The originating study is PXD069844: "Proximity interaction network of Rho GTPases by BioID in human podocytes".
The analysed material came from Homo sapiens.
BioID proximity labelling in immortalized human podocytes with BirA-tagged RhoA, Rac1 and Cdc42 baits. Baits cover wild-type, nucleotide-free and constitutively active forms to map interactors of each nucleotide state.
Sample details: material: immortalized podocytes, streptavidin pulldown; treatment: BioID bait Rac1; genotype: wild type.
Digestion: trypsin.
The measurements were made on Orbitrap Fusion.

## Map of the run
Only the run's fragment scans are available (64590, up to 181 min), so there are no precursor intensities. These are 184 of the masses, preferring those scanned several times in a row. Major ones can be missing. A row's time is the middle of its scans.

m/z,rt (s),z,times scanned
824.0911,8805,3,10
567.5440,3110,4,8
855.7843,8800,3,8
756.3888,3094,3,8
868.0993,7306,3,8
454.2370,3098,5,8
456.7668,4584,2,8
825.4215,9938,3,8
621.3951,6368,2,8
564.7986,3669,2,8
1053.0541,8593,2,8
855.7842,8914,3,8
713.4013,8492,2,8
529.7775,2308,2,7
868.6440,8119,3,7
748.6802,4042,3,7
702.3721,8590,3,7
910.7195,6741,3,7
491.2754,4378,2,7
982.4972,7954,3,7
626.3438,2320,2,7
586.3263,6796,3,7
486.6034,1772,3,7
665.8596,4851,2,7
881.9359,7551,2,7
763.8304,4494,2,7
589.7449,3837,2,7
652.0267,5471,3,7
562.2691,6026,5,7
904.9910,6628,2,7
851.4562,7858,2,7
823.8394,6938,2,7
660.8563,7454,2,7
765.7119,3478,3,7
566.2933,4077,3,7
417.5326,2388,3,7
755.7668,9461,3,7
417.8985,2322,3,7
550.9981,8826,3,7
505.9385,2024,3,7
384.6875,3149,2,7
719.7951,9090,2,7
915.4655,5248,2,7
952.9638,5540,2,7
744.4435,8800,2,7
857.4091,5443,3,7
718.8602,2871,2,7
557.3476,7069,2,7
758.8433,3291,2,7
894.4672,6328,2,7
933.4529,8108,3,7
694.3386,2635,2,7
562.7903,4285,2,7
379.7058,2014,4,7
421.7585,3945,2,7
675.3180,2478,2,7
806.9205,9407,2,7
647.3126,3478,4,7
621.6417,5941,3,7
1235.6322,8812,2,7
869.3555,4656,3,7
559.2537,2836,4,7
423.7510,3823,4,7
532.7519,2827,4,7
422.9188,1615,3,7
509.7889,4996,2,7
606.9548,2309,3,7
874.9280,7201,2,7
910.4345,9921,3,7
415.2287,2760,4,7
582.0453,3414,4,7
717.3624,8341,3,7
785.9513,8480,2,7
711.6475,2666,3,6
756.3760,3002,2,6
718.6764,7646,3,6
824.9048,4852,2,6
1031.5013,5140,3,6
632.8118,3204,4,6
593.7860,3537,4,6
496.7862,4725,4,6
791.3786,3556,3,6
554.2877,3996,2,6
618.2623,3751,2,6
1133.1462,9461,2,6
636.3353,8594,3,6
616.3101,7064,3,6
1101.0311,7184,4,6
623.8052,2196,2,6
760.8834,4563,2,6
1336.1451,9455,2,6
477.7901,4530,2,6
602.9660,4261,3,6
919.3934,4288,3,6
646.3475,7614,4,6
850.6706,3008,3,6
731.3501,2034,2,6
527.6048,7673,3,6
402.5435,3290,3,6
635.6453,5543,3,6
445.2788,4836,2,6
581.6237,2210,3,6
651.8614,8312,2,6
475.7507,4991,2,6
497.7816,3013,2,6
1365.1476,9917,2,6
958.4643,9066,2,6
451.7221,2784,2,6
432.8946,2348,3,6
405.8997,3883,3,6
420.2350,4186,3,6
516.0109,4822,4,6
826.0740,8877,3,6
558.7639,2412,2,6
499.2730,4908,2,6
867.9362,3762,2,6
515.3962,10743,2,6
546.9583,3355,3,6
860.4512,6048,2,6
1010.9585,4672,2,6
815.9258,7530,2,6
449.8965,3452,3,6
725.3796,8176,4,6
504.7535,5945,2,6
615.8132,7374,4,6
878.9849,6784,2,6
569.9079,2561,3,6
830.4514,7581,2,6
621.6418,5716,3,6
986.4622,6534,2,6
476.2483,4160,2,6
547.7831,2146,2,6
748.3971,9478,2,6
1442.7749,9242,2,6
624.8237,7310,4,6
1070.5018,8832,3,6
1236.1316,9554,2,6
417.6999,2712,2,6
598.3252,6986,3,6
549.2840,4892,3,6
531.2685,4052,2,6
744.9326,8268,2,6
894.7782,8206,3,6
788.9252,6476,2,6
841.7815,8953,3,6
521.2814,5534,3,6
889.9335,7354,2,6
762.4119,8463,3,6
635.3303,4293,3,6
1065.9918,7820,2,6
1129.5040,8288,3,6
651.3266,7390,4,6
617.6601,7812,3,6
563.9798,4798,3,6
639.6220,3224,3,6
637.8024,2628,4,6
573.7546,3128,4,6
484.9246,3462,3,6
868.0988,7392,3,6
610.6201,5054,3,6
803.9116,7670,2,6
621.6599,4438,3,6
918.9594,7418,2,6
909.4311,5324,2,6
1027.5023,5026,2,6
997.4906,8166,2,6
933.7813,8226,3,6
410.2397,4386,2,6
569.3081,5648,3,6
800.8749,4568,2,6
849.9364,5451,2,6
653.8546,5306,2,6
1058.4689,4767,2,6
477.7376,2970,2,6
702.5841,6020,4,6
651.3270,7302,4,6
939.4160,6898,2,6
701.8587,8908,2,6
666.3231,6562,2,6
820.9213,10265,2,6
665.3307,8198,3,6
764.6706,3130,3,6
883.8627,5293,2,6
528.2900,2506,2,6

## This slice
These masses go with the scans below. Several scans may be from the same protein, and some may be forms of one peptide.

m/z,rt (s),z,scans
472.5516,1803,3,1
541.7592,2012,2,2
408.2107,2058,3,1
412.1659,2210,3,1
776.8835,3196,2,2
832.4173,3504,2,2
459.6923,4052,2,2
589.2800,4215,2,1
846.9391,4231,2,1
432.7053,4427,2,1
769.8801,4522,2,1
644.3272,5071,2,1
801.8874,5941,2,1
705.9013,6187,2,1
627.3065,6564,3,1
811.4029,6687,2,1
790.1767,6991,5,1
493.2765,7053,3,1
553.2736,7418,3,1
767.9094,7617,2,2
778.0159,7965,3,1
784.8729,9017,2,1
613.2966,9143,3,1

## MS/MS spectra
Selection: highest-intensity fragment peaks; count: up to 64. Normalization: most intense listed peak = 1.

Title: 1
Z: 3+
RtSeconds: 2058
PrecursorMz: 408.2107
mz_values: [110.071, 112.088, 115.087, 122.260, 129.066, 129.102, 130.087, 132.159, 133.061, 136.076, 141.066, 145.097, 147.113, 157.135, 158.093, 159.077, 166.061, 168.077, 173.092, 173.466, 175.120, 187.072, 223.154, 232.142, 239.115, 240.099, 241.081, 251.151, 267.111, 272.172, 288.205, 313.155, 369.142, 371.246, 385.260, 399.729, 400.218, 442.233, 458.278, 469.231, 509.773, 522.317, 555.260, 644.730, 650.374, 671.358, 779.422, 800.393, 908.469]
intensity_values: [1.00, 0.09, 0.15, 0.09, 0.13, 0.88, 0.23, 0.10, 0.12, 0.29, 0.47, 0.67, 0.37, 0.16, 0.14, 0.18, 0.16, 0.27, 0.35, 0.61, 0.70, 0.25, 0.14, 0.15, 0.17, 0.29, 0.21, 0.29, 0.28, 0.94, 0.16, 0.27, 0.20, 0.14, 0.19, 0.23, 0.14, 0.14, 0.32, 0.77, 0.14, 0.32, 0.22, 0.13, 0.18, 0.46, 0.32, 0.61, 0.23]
Plausible peptides: unassigned

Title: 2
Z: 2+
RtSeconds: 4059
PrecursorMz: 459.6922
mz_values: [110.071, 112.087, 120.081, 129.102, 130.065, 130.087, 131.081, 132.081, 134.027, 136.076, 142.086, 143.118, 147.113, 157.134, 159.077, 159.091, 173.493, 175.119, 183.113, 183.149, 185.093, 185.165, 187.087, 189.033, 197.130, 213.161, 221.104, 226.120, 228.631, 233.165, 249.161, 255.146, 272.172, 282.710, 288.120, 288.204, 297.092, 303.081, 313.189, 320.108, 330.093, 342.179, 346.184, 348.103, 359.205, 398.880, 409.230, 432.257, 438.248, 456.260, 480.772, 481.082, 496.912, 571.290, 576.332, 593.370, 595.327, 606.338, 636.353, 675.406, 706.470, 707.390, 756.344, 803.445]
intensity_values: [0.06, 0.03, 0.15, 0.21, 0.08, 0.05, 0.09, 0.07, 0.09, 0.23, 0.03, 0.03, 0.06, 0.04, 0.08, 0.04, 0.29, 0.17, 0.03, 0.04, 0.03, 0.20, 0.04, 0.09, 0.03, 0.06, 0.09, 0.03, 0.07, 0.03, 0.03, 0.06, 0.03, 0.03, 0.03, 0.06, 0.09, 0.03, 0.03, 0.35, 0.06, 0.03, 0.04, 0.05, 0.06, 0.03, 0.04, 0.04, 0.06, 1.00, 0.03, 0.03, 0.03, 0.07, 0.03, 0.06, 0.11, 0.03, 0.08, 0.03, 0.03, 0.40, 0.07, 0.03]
Plausible peptides: {"C(+58.01)WDPSPR": "confident"}
Identified fragments: 175.12 y(1) +R; 272.17 y(2) +P; 359.21 y(3) +S; 456.26 y(4) +P; 228.63 y(4)++; 571.29 y(5) +D; 348.10 b(2) +C(+58.01)W; 255.15 y(2)-NH3; 342.18 y(3)-NH3; 438.25 y(4)-H2O; 330.09 b(2)-H2O; 134.03 a(1); 320.11 a(2); 112.09 R-NH3 immonium; 159.09 W immonium

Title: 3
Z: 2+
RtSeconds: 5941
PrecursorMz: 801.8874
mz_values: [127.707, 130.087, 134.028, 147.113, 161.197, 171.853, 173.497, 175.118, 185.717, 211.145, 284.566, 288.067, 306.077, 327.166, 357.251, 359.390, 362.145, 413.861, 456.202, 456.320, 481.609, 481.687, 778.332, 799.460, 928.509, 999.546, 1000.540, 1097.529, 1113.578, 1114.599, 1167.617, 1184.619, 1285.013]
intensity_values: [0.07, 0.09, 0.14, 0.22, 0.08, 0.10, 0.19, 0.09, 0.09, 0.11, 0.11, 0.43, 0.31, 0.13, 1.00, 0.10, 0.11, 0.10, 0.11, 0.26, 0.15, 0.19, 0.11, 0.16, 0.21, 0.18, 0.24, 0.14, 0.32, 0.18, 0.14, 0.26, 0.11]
Plausible peptides: {"GSC(+58.01)IANAEEVDVPIK": "confident"}
Identified fragments: 147.11 y(1) +K; 357.25 y(3) +PI; 456.32 y(4) +V; 799.46 y(7) +EVD; 928.51 y(8) +E; 999.55 y(9) +A; 1113.58 y(10) +N; 1184.62 y(11) +A; 306.08 b(3) +GSC(+58.01); 130.09 y(1)-NH3; 288.07 b(3)-H2O; 211.15 internal PI

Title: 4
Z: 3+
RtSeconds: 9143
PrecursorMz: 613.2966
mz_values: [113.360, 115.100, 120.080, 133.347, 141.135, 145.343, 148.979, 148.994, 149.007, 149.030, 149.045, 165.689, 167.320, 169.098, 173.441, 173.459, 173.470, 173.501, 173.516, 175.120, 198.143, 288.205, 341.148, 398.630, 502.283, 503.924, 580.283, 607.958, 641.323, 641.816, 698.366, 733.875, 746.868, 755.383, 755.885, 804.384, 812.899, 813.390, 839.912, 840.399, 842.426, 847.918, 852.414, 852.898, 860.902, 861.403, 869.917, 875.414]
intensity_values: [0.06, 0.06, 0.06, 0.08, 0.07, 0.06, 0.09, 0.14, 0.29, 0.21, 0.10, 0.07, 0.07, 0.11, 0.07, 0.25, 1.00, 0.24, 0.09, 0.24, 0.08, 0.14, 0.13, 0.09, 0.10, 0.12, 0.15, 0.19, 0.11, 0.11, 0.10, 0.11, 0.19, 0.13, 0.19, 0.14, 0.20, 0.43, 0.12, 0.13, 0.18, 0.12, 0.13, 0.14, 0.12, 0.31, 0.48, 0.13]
Plausible peptides: {"VNDDIIVNWVNETLR with a calcium ion in place of two protons (+37.947 Da) (unlocalised)": "doubtful", "GLKHVTSNASDSESSYR": "doubtful"}
More than one sequence is compatible with the scan.
Identified fragments for the leading candidate: 175.12 y(1) +R; 288.21 y(2) +L; 641.32 y(10)++; 755.38 y(12)++ +DI; 503.92 y(12)+++; 812.90 y(13)++ +D; 869.92 y(14)++ +N; 580.28 y(14)+++; 746.87 y(12)-NH3++; 804.38 y(13)-NH3++; 860.90 y(14)-H2O++; 861.40 y(14)-NH3++; 755.89 y(12)++ isotope

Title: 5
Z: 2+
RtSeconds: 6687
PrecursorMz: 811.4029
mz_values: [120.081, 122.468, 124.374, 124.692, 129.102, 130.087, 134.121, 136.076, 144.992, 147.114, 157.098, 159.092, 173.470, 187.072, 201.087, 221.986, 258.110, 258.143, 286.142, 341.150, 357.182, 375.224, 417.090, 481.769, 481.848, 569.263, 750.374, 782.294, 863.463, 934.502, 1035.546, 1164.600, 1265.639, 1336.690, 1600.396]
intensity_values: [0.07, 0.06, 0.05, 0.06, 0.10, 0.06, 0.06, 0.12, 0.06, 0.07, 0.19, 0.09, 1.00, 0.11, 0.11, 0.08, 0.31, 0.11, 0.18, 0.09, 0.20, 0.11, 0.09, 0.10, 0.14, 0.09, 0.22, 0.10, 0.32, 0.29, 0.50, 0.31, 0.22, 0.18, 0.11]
Plausible peptides: {"VGEATETALTC(+58.01)LVEK": "confident"}
Identified fragments: 147.11 y(1) +K; 375.22 y(3) +VE; 750.37 y(6) +TC(+58.01)L; 863.46 y(7) +L; 934.50 y(8) +A; 1035.55 y(9) +T; 1164.60 y(10) +E; 1265.64 y(11) +T; 1336.69 y(12) +A; 157.10 b(2) +VG; 286.14 b(3) +E; 357.18 b(4) +A; 130.09 y(1)-NH3; 569.26 b(6)-H2O; 129.10 a(2); 258.14 a(3); 187.07 internal GE; 201.09 internal EA; 258.11 internal GEA

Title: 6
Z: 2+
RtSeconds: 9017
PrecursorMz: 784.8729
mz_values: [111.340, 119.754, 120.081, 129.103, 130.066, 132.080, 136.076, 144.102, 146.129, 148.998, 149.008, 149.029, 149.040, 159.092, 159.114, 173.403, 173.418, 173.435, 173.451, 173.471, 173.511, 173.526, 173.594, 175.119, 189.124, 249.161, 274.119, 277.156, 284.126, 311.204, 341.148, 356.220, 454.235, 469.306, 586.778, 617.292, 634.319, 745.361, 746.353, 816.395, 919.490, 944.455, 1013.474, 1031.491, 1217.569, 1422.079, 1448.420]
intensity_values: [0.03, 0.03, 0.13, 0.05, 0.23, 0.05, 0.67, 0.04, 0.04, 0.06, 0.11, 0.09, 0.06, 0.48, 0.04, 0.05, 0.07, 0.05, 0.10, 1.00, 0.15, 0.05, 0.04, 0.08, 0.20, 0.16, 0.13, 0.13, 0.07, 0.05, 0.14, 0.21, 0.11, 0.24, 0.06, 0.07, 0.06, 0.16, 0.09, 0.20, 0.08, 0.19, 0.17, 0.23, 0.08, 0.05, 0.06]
Plausible peptides: {"DPAGIYQAQSWYLG": "confident"}
Identified fragments: 189.12 y(2) +LG; 284.13 b(3) +DPA; 341.15 b(4) +G; 454.24 b(5) +I; 617.29 b(6) +Y; 745.36 b(7) +Q; 816.40 b(8) +A; 944.46 b(9) +Q; 1031.49 b(10) +S; 1217.57 b(11) +W; 1013.47 b(10)-H2O; 249.16 internal IY-CO; 274.12 internal SW; 277.16 internal IY; 136.08 Y immonium; 159.09 W immonium

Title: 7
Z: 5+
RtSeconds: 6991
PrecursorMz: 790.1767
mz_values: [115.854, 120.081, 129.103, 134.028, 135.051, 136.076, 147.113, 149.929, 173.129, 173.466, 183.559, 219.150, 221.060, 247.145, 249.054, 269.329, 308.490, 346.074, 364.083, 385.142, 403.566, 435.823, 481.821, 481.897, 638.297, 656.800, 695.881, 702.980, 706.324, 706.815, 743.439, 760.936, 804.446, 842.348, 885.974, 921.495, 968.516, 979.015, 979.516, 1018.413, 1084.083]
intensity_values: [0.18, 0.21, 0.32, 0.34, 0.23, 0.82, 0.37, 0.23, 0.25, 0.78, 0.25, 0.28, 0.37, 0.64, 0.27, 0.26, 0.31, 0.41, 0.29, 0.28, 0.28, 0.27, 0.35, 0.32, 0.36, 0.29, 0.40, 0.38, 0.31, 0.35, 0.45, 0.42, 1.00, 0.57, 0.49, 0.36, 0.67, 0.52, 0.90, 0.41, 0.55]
Plausible peptides: {"C(+58.01)SDAAGYPHATHDLEGPPLDAYSIQGQHTISPLDLAK": "fairly confident"}
Identified fragments: 147.11 y(1) +K; 743.44 y(7); 760.94 y(14)++; 804.45 y(15)++ +S; 885.97 y(16)++ +Y; 921.50 y(17)++ +A; 979.02 y(18)++ +D; 1084.08 y(20)++ +PL; 249.05 b(2) +C(+58.01)S; 364.08 b(3) +D; 842.35 b(16)++; 129.10 y(1)-H2O; 695.88 y(13)-NH3++; 346.07 b(3)-H2O; 134.03 a(1); 221.06 a(2); 136.08 Y immonium; 979.52 y(18)++ isotope

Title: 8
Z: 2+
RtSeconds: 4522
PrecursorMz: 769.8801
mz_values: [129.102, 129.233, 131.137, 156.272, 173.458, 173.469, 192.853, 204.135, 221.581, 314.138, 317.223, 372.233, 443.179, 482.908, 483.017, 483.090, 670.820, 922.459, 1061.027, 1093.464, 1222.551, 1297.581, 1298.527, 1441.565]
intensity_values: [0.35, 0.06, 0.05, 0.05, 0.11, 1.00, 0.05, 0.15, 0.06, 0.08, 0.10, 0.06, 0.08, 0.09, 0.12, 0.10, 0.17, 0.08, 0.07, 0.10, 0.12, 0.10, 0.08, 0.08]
Plausible peptides: {"KLENC(+58.01)NYAVELGK": "leaning", "KIENC(+58.01)NYAVELGK": "doubtful"}
The sequence fits with Ile and with Leu.
Identified fragments for the leading candidate: 204.14 y(2) +GK; 317.22 y(3) +L; 1297.58 y(11); 1222.55 b(10); 129.10 y(1)-H2O

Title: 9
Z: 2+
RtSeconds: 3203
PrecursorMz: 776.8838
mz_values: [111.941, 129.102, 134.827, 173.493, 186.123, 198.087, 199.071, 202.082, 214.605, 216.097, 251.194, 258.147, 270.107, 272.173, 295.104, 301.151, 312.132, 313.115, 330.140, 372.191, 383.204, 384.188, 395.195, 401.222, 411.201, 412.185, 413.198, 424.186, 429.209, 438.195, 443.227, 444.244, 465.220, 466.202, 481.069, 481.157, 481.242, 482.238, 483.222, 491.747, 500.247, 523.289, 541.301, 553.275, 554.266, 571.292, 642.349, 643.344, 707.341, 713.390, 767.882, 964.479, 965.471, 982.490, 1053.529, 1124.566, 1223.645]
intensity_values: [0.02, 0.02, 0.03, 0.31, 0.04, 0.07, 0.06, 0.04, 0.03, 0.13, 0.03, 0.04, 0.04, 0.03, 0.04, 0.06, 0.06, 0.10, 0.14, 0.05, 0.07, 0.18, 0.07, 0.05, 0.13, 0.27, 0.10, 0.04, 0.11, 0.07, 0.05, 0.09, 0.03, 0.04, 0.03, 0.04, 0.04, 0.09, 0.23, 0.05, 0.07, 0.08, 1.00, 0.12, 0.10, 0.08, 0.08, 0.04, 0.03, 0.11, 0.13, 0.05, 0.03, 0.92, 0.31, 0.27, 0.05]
Plausible peptides: {"QSNVAAPGDATPPAEK": "confident"}
Identified fragments: 444.24 y(4); 541.30 y(5) +P; 642.35 y(6) +T; 713.39 y(7) +A; 443.23 y(9)++ +GD; 982.49 y(10) +P; 491.75 y(10)++; 1053.53 y(11) +A; 1124.57 y(12) +A; 1223.65 y(13) +V; 216.10 b(2) +QS; 330.14 b(3) +N; 429.21 b(4) +V; 500.25 b(5) +A; 571.29 b(6) +A; 129.10 y(1)-H2O; 258.15 y(2)-H2O; 523.29 y(5)-H2O; 964.48 y(10)-H2O; 965.47 y(10)-NH3; 198.09 b(2)-H2O; 199.07 b(2)-NH3; 312.13 b(3)-H2O; 313.12 b(3)-NH3; 411.20 b(4)-H2O; 412.19 b(4)-NH3; 482.24 b(5)-H2O; 483.22 b(5)-NH3; 553.28 b(6)-H2O; 554.27 b(6)-NH3; 707.34 b(8)-H2O; 767.88 prec-H2O++; 202.08 internal SN; 301.15 internal SNV; 372.19 internal SNVA; 395.20 internal PPAE

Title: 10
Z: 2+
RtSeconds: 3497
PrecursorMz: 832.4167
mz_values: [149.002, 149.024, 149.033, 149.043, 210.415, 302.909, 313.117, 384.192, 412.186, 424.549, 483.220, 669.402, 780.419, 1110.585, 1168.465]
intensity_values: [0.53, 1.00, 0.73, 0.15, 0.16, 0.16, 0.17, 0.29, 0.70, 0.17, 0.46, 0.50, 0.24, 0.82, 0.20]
Plausible peptides: {"(-17.03)-QSNVAAPGDATPPAEKK": "fairly confident"}
Identified fragments: 669.40 y(6); 1110.59 y(11); 313.12 b(3) +(-17.03)-QSN; 412.19 b(4) +V; 483.22 b(5) +A; 384.19 a(4)

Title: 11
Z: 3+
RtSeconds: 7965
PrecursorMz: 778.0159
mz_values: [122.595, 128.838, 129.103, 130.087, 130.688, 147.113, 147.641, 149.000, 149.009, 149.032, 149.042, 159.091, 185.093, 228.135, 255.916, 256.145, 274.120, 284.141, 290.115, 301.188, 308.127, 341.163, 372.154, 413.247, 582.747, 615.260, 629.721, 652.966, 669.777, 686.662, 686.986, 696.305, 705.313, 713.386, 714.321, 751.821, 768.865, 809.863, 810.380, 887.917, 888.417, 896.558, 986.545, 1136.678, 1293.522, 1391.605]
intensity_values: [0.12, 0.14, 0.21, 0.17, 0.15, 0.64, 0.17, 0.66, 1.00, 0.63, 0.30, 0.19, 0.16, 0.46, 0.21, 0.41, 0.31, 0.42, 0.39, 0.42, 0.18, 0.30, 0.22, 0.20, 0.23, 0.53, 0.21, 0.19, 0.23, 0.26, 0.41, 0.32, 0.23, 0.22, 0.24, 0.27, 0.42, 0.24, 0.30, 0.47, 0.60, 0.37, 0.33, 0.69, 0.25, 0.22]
Plausible peptides: {"(-17.03)-QYPWGVVQVENENHC(+58.01)DFVK": "fairly confident"}
Identified fragments: 147.11 y(1) +K; 1391.61 y(11); 696.31 y(11)++; 809.86 y(13)++ +VQ; 887.92 y(15)++ +GV; 372.15 b(3) +(-17.03)-QYP; 615.26 b(5) +WG; 714.32 b(6) +V; 129.10 y(1)-H2O; 130.09 y(1)-NH3; 751.82 y(12)-NH3++; 341.16 internal PWG; 159.09 W immonium; 888.42 y(15)++ isotope

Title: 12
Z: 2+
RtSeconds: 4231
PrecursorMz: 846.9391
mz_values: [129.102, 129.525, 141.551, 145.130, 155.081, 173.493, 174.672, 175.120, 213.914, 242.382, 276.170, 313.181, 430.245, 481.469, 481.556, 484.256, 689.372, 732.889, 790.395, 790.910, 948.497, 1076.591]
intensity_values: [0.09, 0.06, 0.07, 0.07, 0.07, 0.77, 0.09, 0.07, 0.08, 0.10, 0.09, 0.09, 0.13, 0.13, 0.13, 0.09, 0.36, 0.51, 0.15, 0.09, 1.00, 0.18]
Plausible peptides: no reliable match

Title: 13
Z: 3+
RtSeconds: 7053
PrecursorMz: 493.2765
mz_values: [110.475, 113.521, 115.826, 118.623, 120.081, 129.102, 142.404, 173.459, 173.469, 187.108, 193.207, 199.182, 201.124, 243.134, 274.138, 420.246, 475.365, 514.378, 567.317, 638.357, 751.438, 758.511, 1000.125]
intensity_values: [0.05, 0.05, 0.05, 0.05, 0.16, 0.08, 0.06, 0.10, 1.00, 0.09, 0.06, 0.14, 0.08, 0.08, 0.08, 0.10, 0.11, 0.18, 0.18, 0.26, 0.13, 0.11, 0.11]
Plausible peptides: {"LLEEEIIAFSK(+58.01)K": "doubtful"}
Identified fragments: 420.25 y(3) +SK(+58.01)K; 567.32 y(4) +F; 638.36 y(5) +A; 751.44 y(6) +I; 129.10 y(1)-H2O; 199.18 a(2); 120.08 F immonium

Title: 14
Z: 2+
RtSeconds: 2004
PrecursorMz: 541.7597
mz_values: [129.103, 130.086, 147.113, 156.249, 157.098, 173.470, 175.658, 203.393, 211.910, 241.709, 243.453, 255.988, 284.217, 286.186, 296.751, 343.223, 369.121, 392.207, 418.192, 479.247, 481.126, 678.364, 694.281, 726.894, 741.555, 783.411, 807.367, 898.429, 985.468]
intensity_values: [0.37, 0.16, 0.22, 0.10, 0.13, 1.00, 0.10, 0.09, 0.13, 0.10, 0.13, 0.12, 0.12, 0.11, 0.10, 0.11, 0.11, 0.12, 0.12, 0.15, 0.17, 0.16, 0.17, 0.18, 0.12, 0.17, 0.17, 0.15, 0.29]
Plausible peptides: no peptide assigned

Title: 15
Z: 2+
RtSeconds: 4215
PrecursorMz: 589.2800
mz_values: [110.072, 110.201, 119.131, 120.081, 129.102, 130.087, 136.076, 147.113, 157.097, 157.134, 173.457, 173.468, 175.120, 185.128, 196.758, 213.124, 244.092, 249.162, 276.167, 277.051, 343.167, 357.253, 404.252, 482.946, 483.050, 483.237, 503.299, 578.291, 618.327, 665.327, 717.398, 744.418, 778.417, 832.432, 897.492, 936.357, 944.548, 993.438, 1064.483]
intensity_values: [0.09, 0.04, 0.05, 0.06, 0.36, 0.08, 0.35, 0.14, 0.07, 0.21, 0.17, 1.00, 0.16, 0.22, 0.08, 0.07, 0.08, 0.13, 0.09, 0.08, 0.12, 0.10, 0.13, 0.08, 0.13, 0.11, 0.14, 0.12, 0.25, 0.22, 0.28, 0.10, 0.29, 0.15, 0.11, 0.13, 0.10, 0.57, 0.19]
Plausible peptides: {"LAC(+58.01)DVDQVTR": "confident"}
Identified fragments: 175.12 y(1) +R; 276.17 y(2) +T; 503.30 y(4) +QV; 618.33 y(5) +D; 717.40 y(6) +V; 832.43 y(7) +D; 993.44 y(8) +C(+58.01); 1064.48 y(9) +A; 185.13 b(2) +LA; 157.13 a(2); 343.17 internal VDQ

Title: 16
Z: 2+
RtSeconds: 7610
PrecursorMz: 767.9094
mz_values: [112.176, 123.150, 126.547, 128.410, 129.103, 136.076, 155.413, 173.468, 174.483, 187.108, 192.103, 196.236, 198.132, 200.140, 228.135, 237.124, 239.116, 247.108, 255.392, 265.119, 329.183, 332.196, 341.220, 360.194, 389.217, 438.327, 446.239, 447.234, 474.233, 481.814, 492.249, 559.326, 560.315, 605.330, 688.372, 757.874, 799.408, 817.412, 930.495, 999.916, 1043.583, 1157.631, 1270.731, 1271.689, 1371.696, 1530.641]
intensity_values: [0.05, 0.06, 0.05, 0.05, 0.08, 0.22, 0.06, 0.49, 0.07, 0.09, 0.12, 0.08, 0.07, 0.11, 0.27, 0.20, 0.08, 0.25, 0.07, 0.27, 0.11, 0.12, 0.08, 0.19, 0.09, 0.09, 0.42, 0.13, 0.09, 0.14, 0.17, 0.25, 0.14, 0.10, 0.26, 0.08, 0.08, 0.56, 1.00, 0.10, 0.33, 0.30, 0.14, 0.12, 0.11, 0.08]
Plausible peptides: {"YTLNILEEIGGGQK": "confident"}
Identified fragments: 332.20 y(3) +GQK; 389.22 y(4) +G; 446.24 y(5) +G; 559.33 y(6) +I; 688.37 y(7) +E; 817.41 y(8) +E; 930.50 y(9) +L; 1043.58 y(10) +I; 1157.63 y(11) +N; 265.12 b(2) +YT; 492.25 b(4) +LN; 605.33 b(5) +I; 129.10 y(1)-H2O; 799.41 y(8)-H2O; 247.11 b(2)-H2O; 360.19 b(3)-H2O; 1371.70 b(13)-NH3; 237.12 a(2); 200.14 internal LN-CO; 228.14 internal LN; 329.18 internal TLN; 341.22 internal LNI; 136.08 Y immonium

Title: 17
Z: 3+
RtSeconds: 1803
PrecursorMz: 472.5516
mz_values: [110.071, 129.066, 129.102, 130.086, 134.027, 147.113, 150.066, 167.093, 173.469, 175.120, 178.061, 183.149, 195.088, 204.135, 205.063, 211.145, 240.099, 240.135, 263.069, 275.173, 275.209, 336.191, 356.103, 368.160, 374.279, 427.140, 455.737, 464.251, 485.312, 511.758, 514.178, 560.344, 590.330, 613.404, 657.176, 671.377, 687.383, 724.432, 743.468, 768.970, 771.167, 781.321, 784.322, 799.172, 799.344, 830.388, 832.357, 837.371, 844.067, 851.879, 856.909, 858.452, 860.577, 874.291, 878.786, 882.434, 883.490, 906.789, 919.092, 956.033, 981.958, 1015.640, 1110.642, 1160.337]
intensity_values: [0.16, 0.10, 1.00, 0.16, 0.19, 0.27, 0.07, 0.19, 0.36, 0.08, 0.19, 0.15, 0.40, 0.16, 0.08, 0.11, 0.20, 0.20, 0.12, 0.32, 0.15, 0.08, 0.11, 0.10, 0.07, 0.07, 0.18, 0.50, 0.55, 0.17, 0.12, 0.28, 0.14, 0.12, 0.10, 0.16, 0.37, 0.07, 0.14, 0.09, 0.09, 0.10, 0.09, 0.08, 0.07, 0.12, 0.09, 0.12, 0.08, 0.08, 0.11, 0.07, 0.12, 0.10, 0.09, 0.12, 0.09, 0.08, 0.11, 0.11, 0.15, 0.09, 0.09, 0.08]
Plausible peptides: {"GHC(+58.01)ASC(+58.01)QKPIAGK": "confident"}
Identified fragments: 147.11 y(1) +K; 204.14 y(2) +G; 275.17 y(3) +A; 485.31 y(5) +PI; 613.40 y(6) +K; 195.09 b(2) +GH; 356.10 b(3) +C(+58.01); 427.14 b(4) +A; 514.18 b(5) +S; 129.10 y(1)-H2O; 130.09 y(1)-NH3; 724.43 y(7)-NH3; 657.18 b(6)-H2O; 167.09 a(2); 110.07 H immonium

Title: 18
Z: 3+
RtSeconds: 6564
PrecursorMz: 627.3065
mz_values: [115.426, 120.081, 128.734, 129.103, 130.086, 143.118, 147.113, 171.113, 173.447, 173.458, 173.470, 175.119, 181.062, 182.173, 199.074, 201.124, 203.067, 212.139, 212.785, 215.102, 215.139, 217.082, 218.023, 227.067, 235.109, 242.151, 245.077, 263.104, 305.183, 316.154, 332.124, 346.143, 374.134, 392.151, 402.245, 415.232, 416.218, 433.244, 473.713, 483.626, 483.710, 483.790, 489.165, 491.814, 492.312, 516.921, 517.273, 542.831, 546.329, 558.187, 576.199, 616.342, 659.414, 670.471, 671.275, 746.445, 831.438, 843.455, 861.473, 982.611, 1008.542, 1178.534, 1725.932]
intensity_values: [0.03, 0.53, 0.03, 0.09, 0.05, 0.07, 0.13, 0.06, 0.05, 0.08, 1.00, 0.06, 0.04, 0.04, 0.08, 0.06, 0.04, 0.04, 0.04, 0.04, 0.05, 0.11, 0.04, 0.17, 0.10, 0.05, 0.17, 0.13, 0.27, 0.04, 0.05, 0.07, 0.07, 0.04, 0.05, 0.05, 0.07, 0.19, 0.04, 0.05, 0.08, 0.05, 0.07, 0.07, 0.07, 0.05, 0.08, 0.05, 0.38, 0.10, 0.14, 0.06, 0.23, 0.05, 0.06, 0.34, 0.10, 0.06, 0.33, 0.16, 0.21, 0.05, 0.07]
Plausible peptides: {"VDTIAADESFSQVDLGGR": "fairly confident"}
Identified fragments: 175.12 y(1) +R; 402.25 y(4) +LGG; 517.27 y(5) +D; 616.34 y(6) +V; 831.44 y(8) +SQ; 416.22 y(8)++; 215.10 b(2) +VD; 316.15 b(3) +T; 120.08 F immonium
Looks chimeric with: EDFDSLLQSAK [z=2] - 147.11 y(1); 245.08 b(2); 305.18 y(3); 433.24 y(4); 546.33 y(5); 746.45 y(7); 861.47 y(8); 1008.54 y(9)

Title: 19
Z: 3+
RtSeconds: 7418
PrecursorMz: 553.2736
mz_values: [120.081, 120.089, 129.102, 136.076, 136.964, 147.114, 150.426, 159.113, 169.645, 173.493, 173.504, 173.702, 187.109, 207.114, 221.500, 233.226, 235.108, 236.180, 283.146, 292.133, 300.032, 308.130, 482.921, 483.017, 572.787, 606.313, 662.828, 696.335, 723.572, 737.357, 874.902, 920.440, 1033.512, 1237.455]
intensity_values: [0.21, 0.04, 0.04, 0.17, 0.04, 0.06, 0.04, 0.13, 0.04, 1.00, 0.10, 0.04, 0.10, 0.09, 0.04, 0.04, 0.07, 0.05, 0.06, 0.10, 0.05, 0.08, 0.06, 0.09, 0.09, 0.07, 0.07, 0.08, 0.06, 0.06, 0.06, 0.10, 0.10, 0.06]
Plausible peptides: {"VSFYQLSHFLQC(+58.01)K": "confident"}
Identified fragments: 147.11 y(1) +K; 308.13 y(2) +C(+58.01); 696.34 y(5) +FLQ; 920.44 y(7) +SH; 1033.51 y(8) +L; 662.83 y(10)++ +YQ; 187.11 b(2) +VS; 129.10 y(1)-H2O; 572.79 y(9)-NH3++; 159.11 a(2); 120.08 F immonium; 136.08 Y immonium

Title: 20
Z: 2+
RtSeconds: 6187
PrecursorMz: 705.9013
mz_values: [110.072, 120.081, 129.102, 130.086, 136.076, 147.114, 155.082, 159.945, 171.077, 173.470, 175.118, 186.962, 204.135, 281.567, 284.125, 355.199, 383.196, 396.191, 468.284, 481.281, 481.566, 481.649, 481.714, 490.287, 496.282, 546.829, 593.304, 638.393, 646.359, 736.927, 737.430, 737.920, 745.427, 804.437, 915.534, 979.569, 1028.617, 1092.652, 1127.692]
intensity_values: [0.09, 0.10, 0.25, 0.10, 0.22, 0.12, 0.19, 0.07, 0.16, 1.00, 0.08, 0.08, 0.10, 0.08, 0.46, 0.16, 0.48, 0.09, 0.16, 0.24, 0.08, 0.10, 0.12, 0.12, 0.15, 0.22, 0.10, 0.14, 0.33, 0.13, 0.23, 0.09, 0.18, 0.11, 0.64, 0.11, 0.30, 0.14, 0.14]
Plausible peptides: {"PGEVLGLVGTNGIGK": "confident"}
Identified fragments: 147.11 y(1) +K; 204.14 y(2) +G; 646.36 y(7); 745.43 y(8) +V; 915.53 y(10) +GL; 1028.62 y(11) +L; 1127.69 y(12) +V; 155.08 b(2) +PG; 284.13 b(3) +E; 383.20 b(4) +V; 496.28 b(5) +L; 129.10 y(1)-H2O; 130.09 y(1)-NH3; 355.20 a(4); 468.28 a(5)

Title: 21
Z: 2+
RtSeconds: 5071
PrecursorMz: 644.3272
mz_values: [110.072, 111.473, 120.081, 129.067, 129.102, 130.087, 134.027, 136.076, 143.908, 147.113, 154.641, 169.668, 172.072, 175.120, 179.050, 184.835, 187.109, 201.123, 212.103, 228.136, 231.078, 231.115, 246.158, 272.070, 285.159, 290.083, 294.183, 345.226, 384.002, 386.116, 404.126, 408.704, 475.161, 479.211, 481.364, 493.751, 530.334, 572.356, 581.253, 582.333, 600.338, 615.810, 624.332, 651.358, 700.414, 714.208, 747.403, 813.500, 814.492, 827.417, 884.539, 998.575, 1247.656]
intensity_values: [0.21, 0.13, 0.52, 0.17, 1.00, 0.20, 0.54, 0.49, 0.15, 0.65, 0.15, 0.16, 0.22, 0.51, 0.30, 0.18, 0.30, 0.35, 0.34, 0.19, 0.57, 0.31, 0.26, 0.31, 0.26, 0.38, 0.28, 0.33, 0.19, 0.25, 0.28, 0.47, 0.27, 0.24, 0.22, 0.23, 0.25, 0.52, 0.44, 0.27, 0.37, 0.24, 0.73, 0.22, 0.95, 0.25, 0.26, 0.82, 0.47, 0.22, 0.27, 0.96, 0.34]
Plausible peptides: {"C(+58.01)QNALQQVVAR": "confident"}
Identified fragments: 175.12 y(1) +R; 246.16 y(2) +A; 345.23 y(3) +V; 572.36 y(5) +QV; 700.41 y(6) +Q; 813.50 y(7) +L; 884.54 y(8) +A; 998.58 y(9) +N; 290.08 b(2) +C(+58.01)Q; 404.13 b(3) +N; 475.16 b(4) +A; 272.07 b(2)-H2O; 386.12 b(3)-H2O; 134.03 a(1)

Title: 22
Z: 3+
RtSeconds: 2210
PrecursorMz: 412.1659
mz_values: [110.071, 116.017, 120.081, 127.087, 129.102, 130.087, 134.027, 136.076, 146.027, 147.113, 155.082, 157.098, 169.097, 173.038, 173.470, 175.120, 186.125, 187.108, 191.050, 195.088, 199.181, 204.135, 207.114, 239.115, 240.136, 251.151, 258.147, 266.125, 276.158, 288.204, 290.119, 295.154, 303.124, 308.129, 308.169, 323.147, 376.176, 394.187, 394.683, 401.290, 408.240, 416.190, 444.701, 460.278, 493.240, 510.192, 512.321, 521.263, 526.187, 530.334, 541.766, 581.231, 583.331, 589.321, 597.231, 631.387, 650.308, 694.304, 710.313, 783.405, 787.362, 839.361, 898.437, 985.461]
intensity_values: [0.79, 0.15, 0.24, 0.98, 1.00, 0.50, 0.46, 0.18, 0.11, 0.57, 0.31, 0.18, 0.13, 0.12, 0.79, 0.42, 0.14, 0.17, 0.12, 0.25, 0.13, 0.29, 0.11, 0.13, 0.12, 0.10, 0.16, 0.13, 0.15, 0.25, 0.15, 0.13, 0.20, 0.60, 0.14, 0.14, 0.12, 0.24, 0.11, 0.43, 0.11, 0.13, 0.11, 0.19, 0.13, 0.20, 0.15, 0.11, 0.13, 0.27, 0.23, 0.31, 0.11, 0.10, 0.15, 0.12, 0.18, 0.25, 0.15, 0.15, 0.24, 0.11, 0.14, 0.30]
Plausible peptides: {"C(+58.01)GGAGHIASDC(+58.01)K": "confident"}
Identified fragments: 147.11 y(1) +K; 308.13 y(2) +C(+58.01); 510.19 y(4) +SD; 581.23 y(5) +A; 694.30 y(6) +I; 416.19 y(7)++ +H; 444.70 y(8)++ +G; 129.10 y(1)-H2O; 130.09 y(1)-NH3; 290.12 y(2)-H2O; 134.03 a(1); 191.05 a(2); 266.13 internal AGH; 323.15 internal GAGH; 110.07 H immonium
Looks chimeric with: GPPSDGHEALEK [z=3] - 155.08 b(2); 276.16 y(2); 460.28 y(4); 589.32 y(5); 783.41 y(7); 898.44 y(8); 985.46 y(9)

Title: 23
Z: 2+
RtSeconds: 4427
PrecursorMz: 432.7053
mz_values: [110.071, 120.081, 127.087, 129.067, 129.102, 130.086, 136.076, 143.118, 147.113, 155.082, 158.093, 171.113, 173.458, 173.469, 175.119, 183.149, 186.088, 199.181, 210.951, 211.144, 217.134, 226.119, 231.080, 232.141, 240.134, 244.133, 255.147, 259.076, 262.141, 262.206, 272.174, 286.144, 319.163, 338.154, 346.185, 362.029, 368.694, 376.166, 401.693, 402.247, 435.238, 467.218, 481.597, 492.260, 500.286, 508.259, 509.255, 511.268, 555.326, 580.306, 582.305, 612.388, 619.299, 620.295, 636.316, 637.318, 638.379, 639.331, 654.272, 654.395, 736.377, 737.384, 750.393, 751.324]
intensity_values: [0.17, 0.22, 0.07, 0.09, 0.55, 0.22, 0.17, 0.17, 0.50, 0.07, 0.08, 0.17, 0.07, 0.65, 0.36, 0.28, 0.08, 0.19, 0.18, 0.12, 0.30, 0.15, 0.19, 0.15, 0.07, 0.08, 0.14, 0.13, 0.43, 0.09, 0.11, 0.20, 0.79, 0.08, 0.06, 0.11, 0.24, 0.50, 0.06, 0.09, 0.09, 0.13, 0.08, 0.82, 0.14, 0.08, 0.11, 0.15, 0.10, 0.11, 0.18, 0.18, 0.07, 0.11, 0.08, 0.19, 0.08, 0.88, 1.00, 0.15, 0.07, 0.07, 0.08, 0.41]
Plausible peptides: {"LPC(+58.01)FNGR": "fairly confident"}
Identified fragments: 175.12 y(1) +R; 232.14 y(2) +G; 346.19 y(3) +N; 654.27 y(5) +C(+58.01)F; 751.32 y(6) +P; 376.17 y(6)++; 211.14 b(2) +LP; 158.09 y(1)-NH3; 183.15 a(2); 120.08 F immonium

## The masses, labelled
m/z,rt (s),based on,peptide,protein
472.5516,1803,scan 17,GHC(+58.01)ASC(+58.01)QKPIAGK,LPXN
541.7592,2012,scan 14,unassigned,-
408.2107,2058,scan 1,unassigned,-
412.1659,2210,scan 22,C(+58.01)GGAGHIASDC(+58.01)K,SF1
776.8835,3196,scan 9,QSNVAAPGDATPPAEK,PPP1R10
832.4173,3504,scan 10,(-17.03)-QSNVAAPGDATPPAEKK,PPP1R10
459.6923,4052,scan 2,C(+58.01)WDPSPR,DVL3
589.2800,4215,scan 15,LAC(+58.01)DVDQVTR,PRKDC
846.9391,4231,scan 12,unassigned,-
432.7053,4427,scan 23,LPC(+58.01)FNGR,DVL3 (or a close relative)
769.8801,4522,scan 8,KLENC(+58.01)NYAVELGK (I or L uncertain),LCP1 (or a close relative)
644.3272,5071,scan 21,C(+58.01)QNALQQVVAR,GFPT1
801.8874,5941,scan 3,GSC(+58.01)IANAEEVDVPIK,EPHB2
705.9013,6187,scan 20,PGEVLGLVGTNGIGK,ABCE1
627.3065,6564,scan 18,VDTIAADESFSQVDLGGR,EPHB2
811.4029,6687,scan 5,VGEATETALTC(+58.01)LVEK,ATP2A2 (or a close relative)
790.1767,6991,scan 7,C(+58.01)SDAAGYPHATHDLEGPPLDAYSIQGQHTISPLDLAK,PCBP1
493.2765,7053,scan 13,LLEEEIIAFSK(+58.01)K (only a guess),"SEPTIN10, if the peptide is right"
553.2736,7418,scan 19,VSFYQLSHFLQC(+58.01)K,ATP2A2
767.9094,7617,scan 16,YTLNILEEIGGGQK,LCP1
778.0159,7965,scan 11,(-17.03)-QYPWGVVQVENENHC(+58.01)DFVK,SEPTIN10 (or a close relative)
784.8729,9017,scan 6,DPAGIYQAQSWYLG,NFIC
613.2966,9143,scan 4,"VNDDIIVNWVNETLR plus a calcium ion in place of two protons (+37.947 Da), site not determined (only a guess)","LCP1, if the peptide is right"

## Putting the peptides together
- Scans 2 and 23: 2 peptides of Segment polarity protein dishevelled homolog DVL-3 (DVL3, Q92997). These scans cover residues 67-73 and 336-342 of its 716 residues. 1 of the peptides could also come from a close relative.
- Scans 3 and 18: 2 peptides of Ephrin type-B receptor 2 (EPHB2, P29323). These scans cover residues 138-155 and 224-238 of its 1055 residues.
- Scans 5 and 19: 2 peptides of Sarcoplasmic/endoplasmic reticulum calcium ATPase 2 (ATP2A2, P16615). These scans cover residues 437-451 and 864-876 of its 1042 residues. 1 of the peptides could also come from a close relative.
- Scans 8 and 16: 2 peptides of Plastin-2 (LCP1, P13796). These scans cover residues 456-468 and 502-515 of its 627 residues. 1 of the peptides could also come from a close relative. Scan 4 may belong here too.
- Scans 9 and 10: 2 peptides of Serine/threonine-protein phosphatase 1 regulatory subunit 10 (PPP1R10, Q96QC0). These scans cover residues 246-262 of its 940 residues.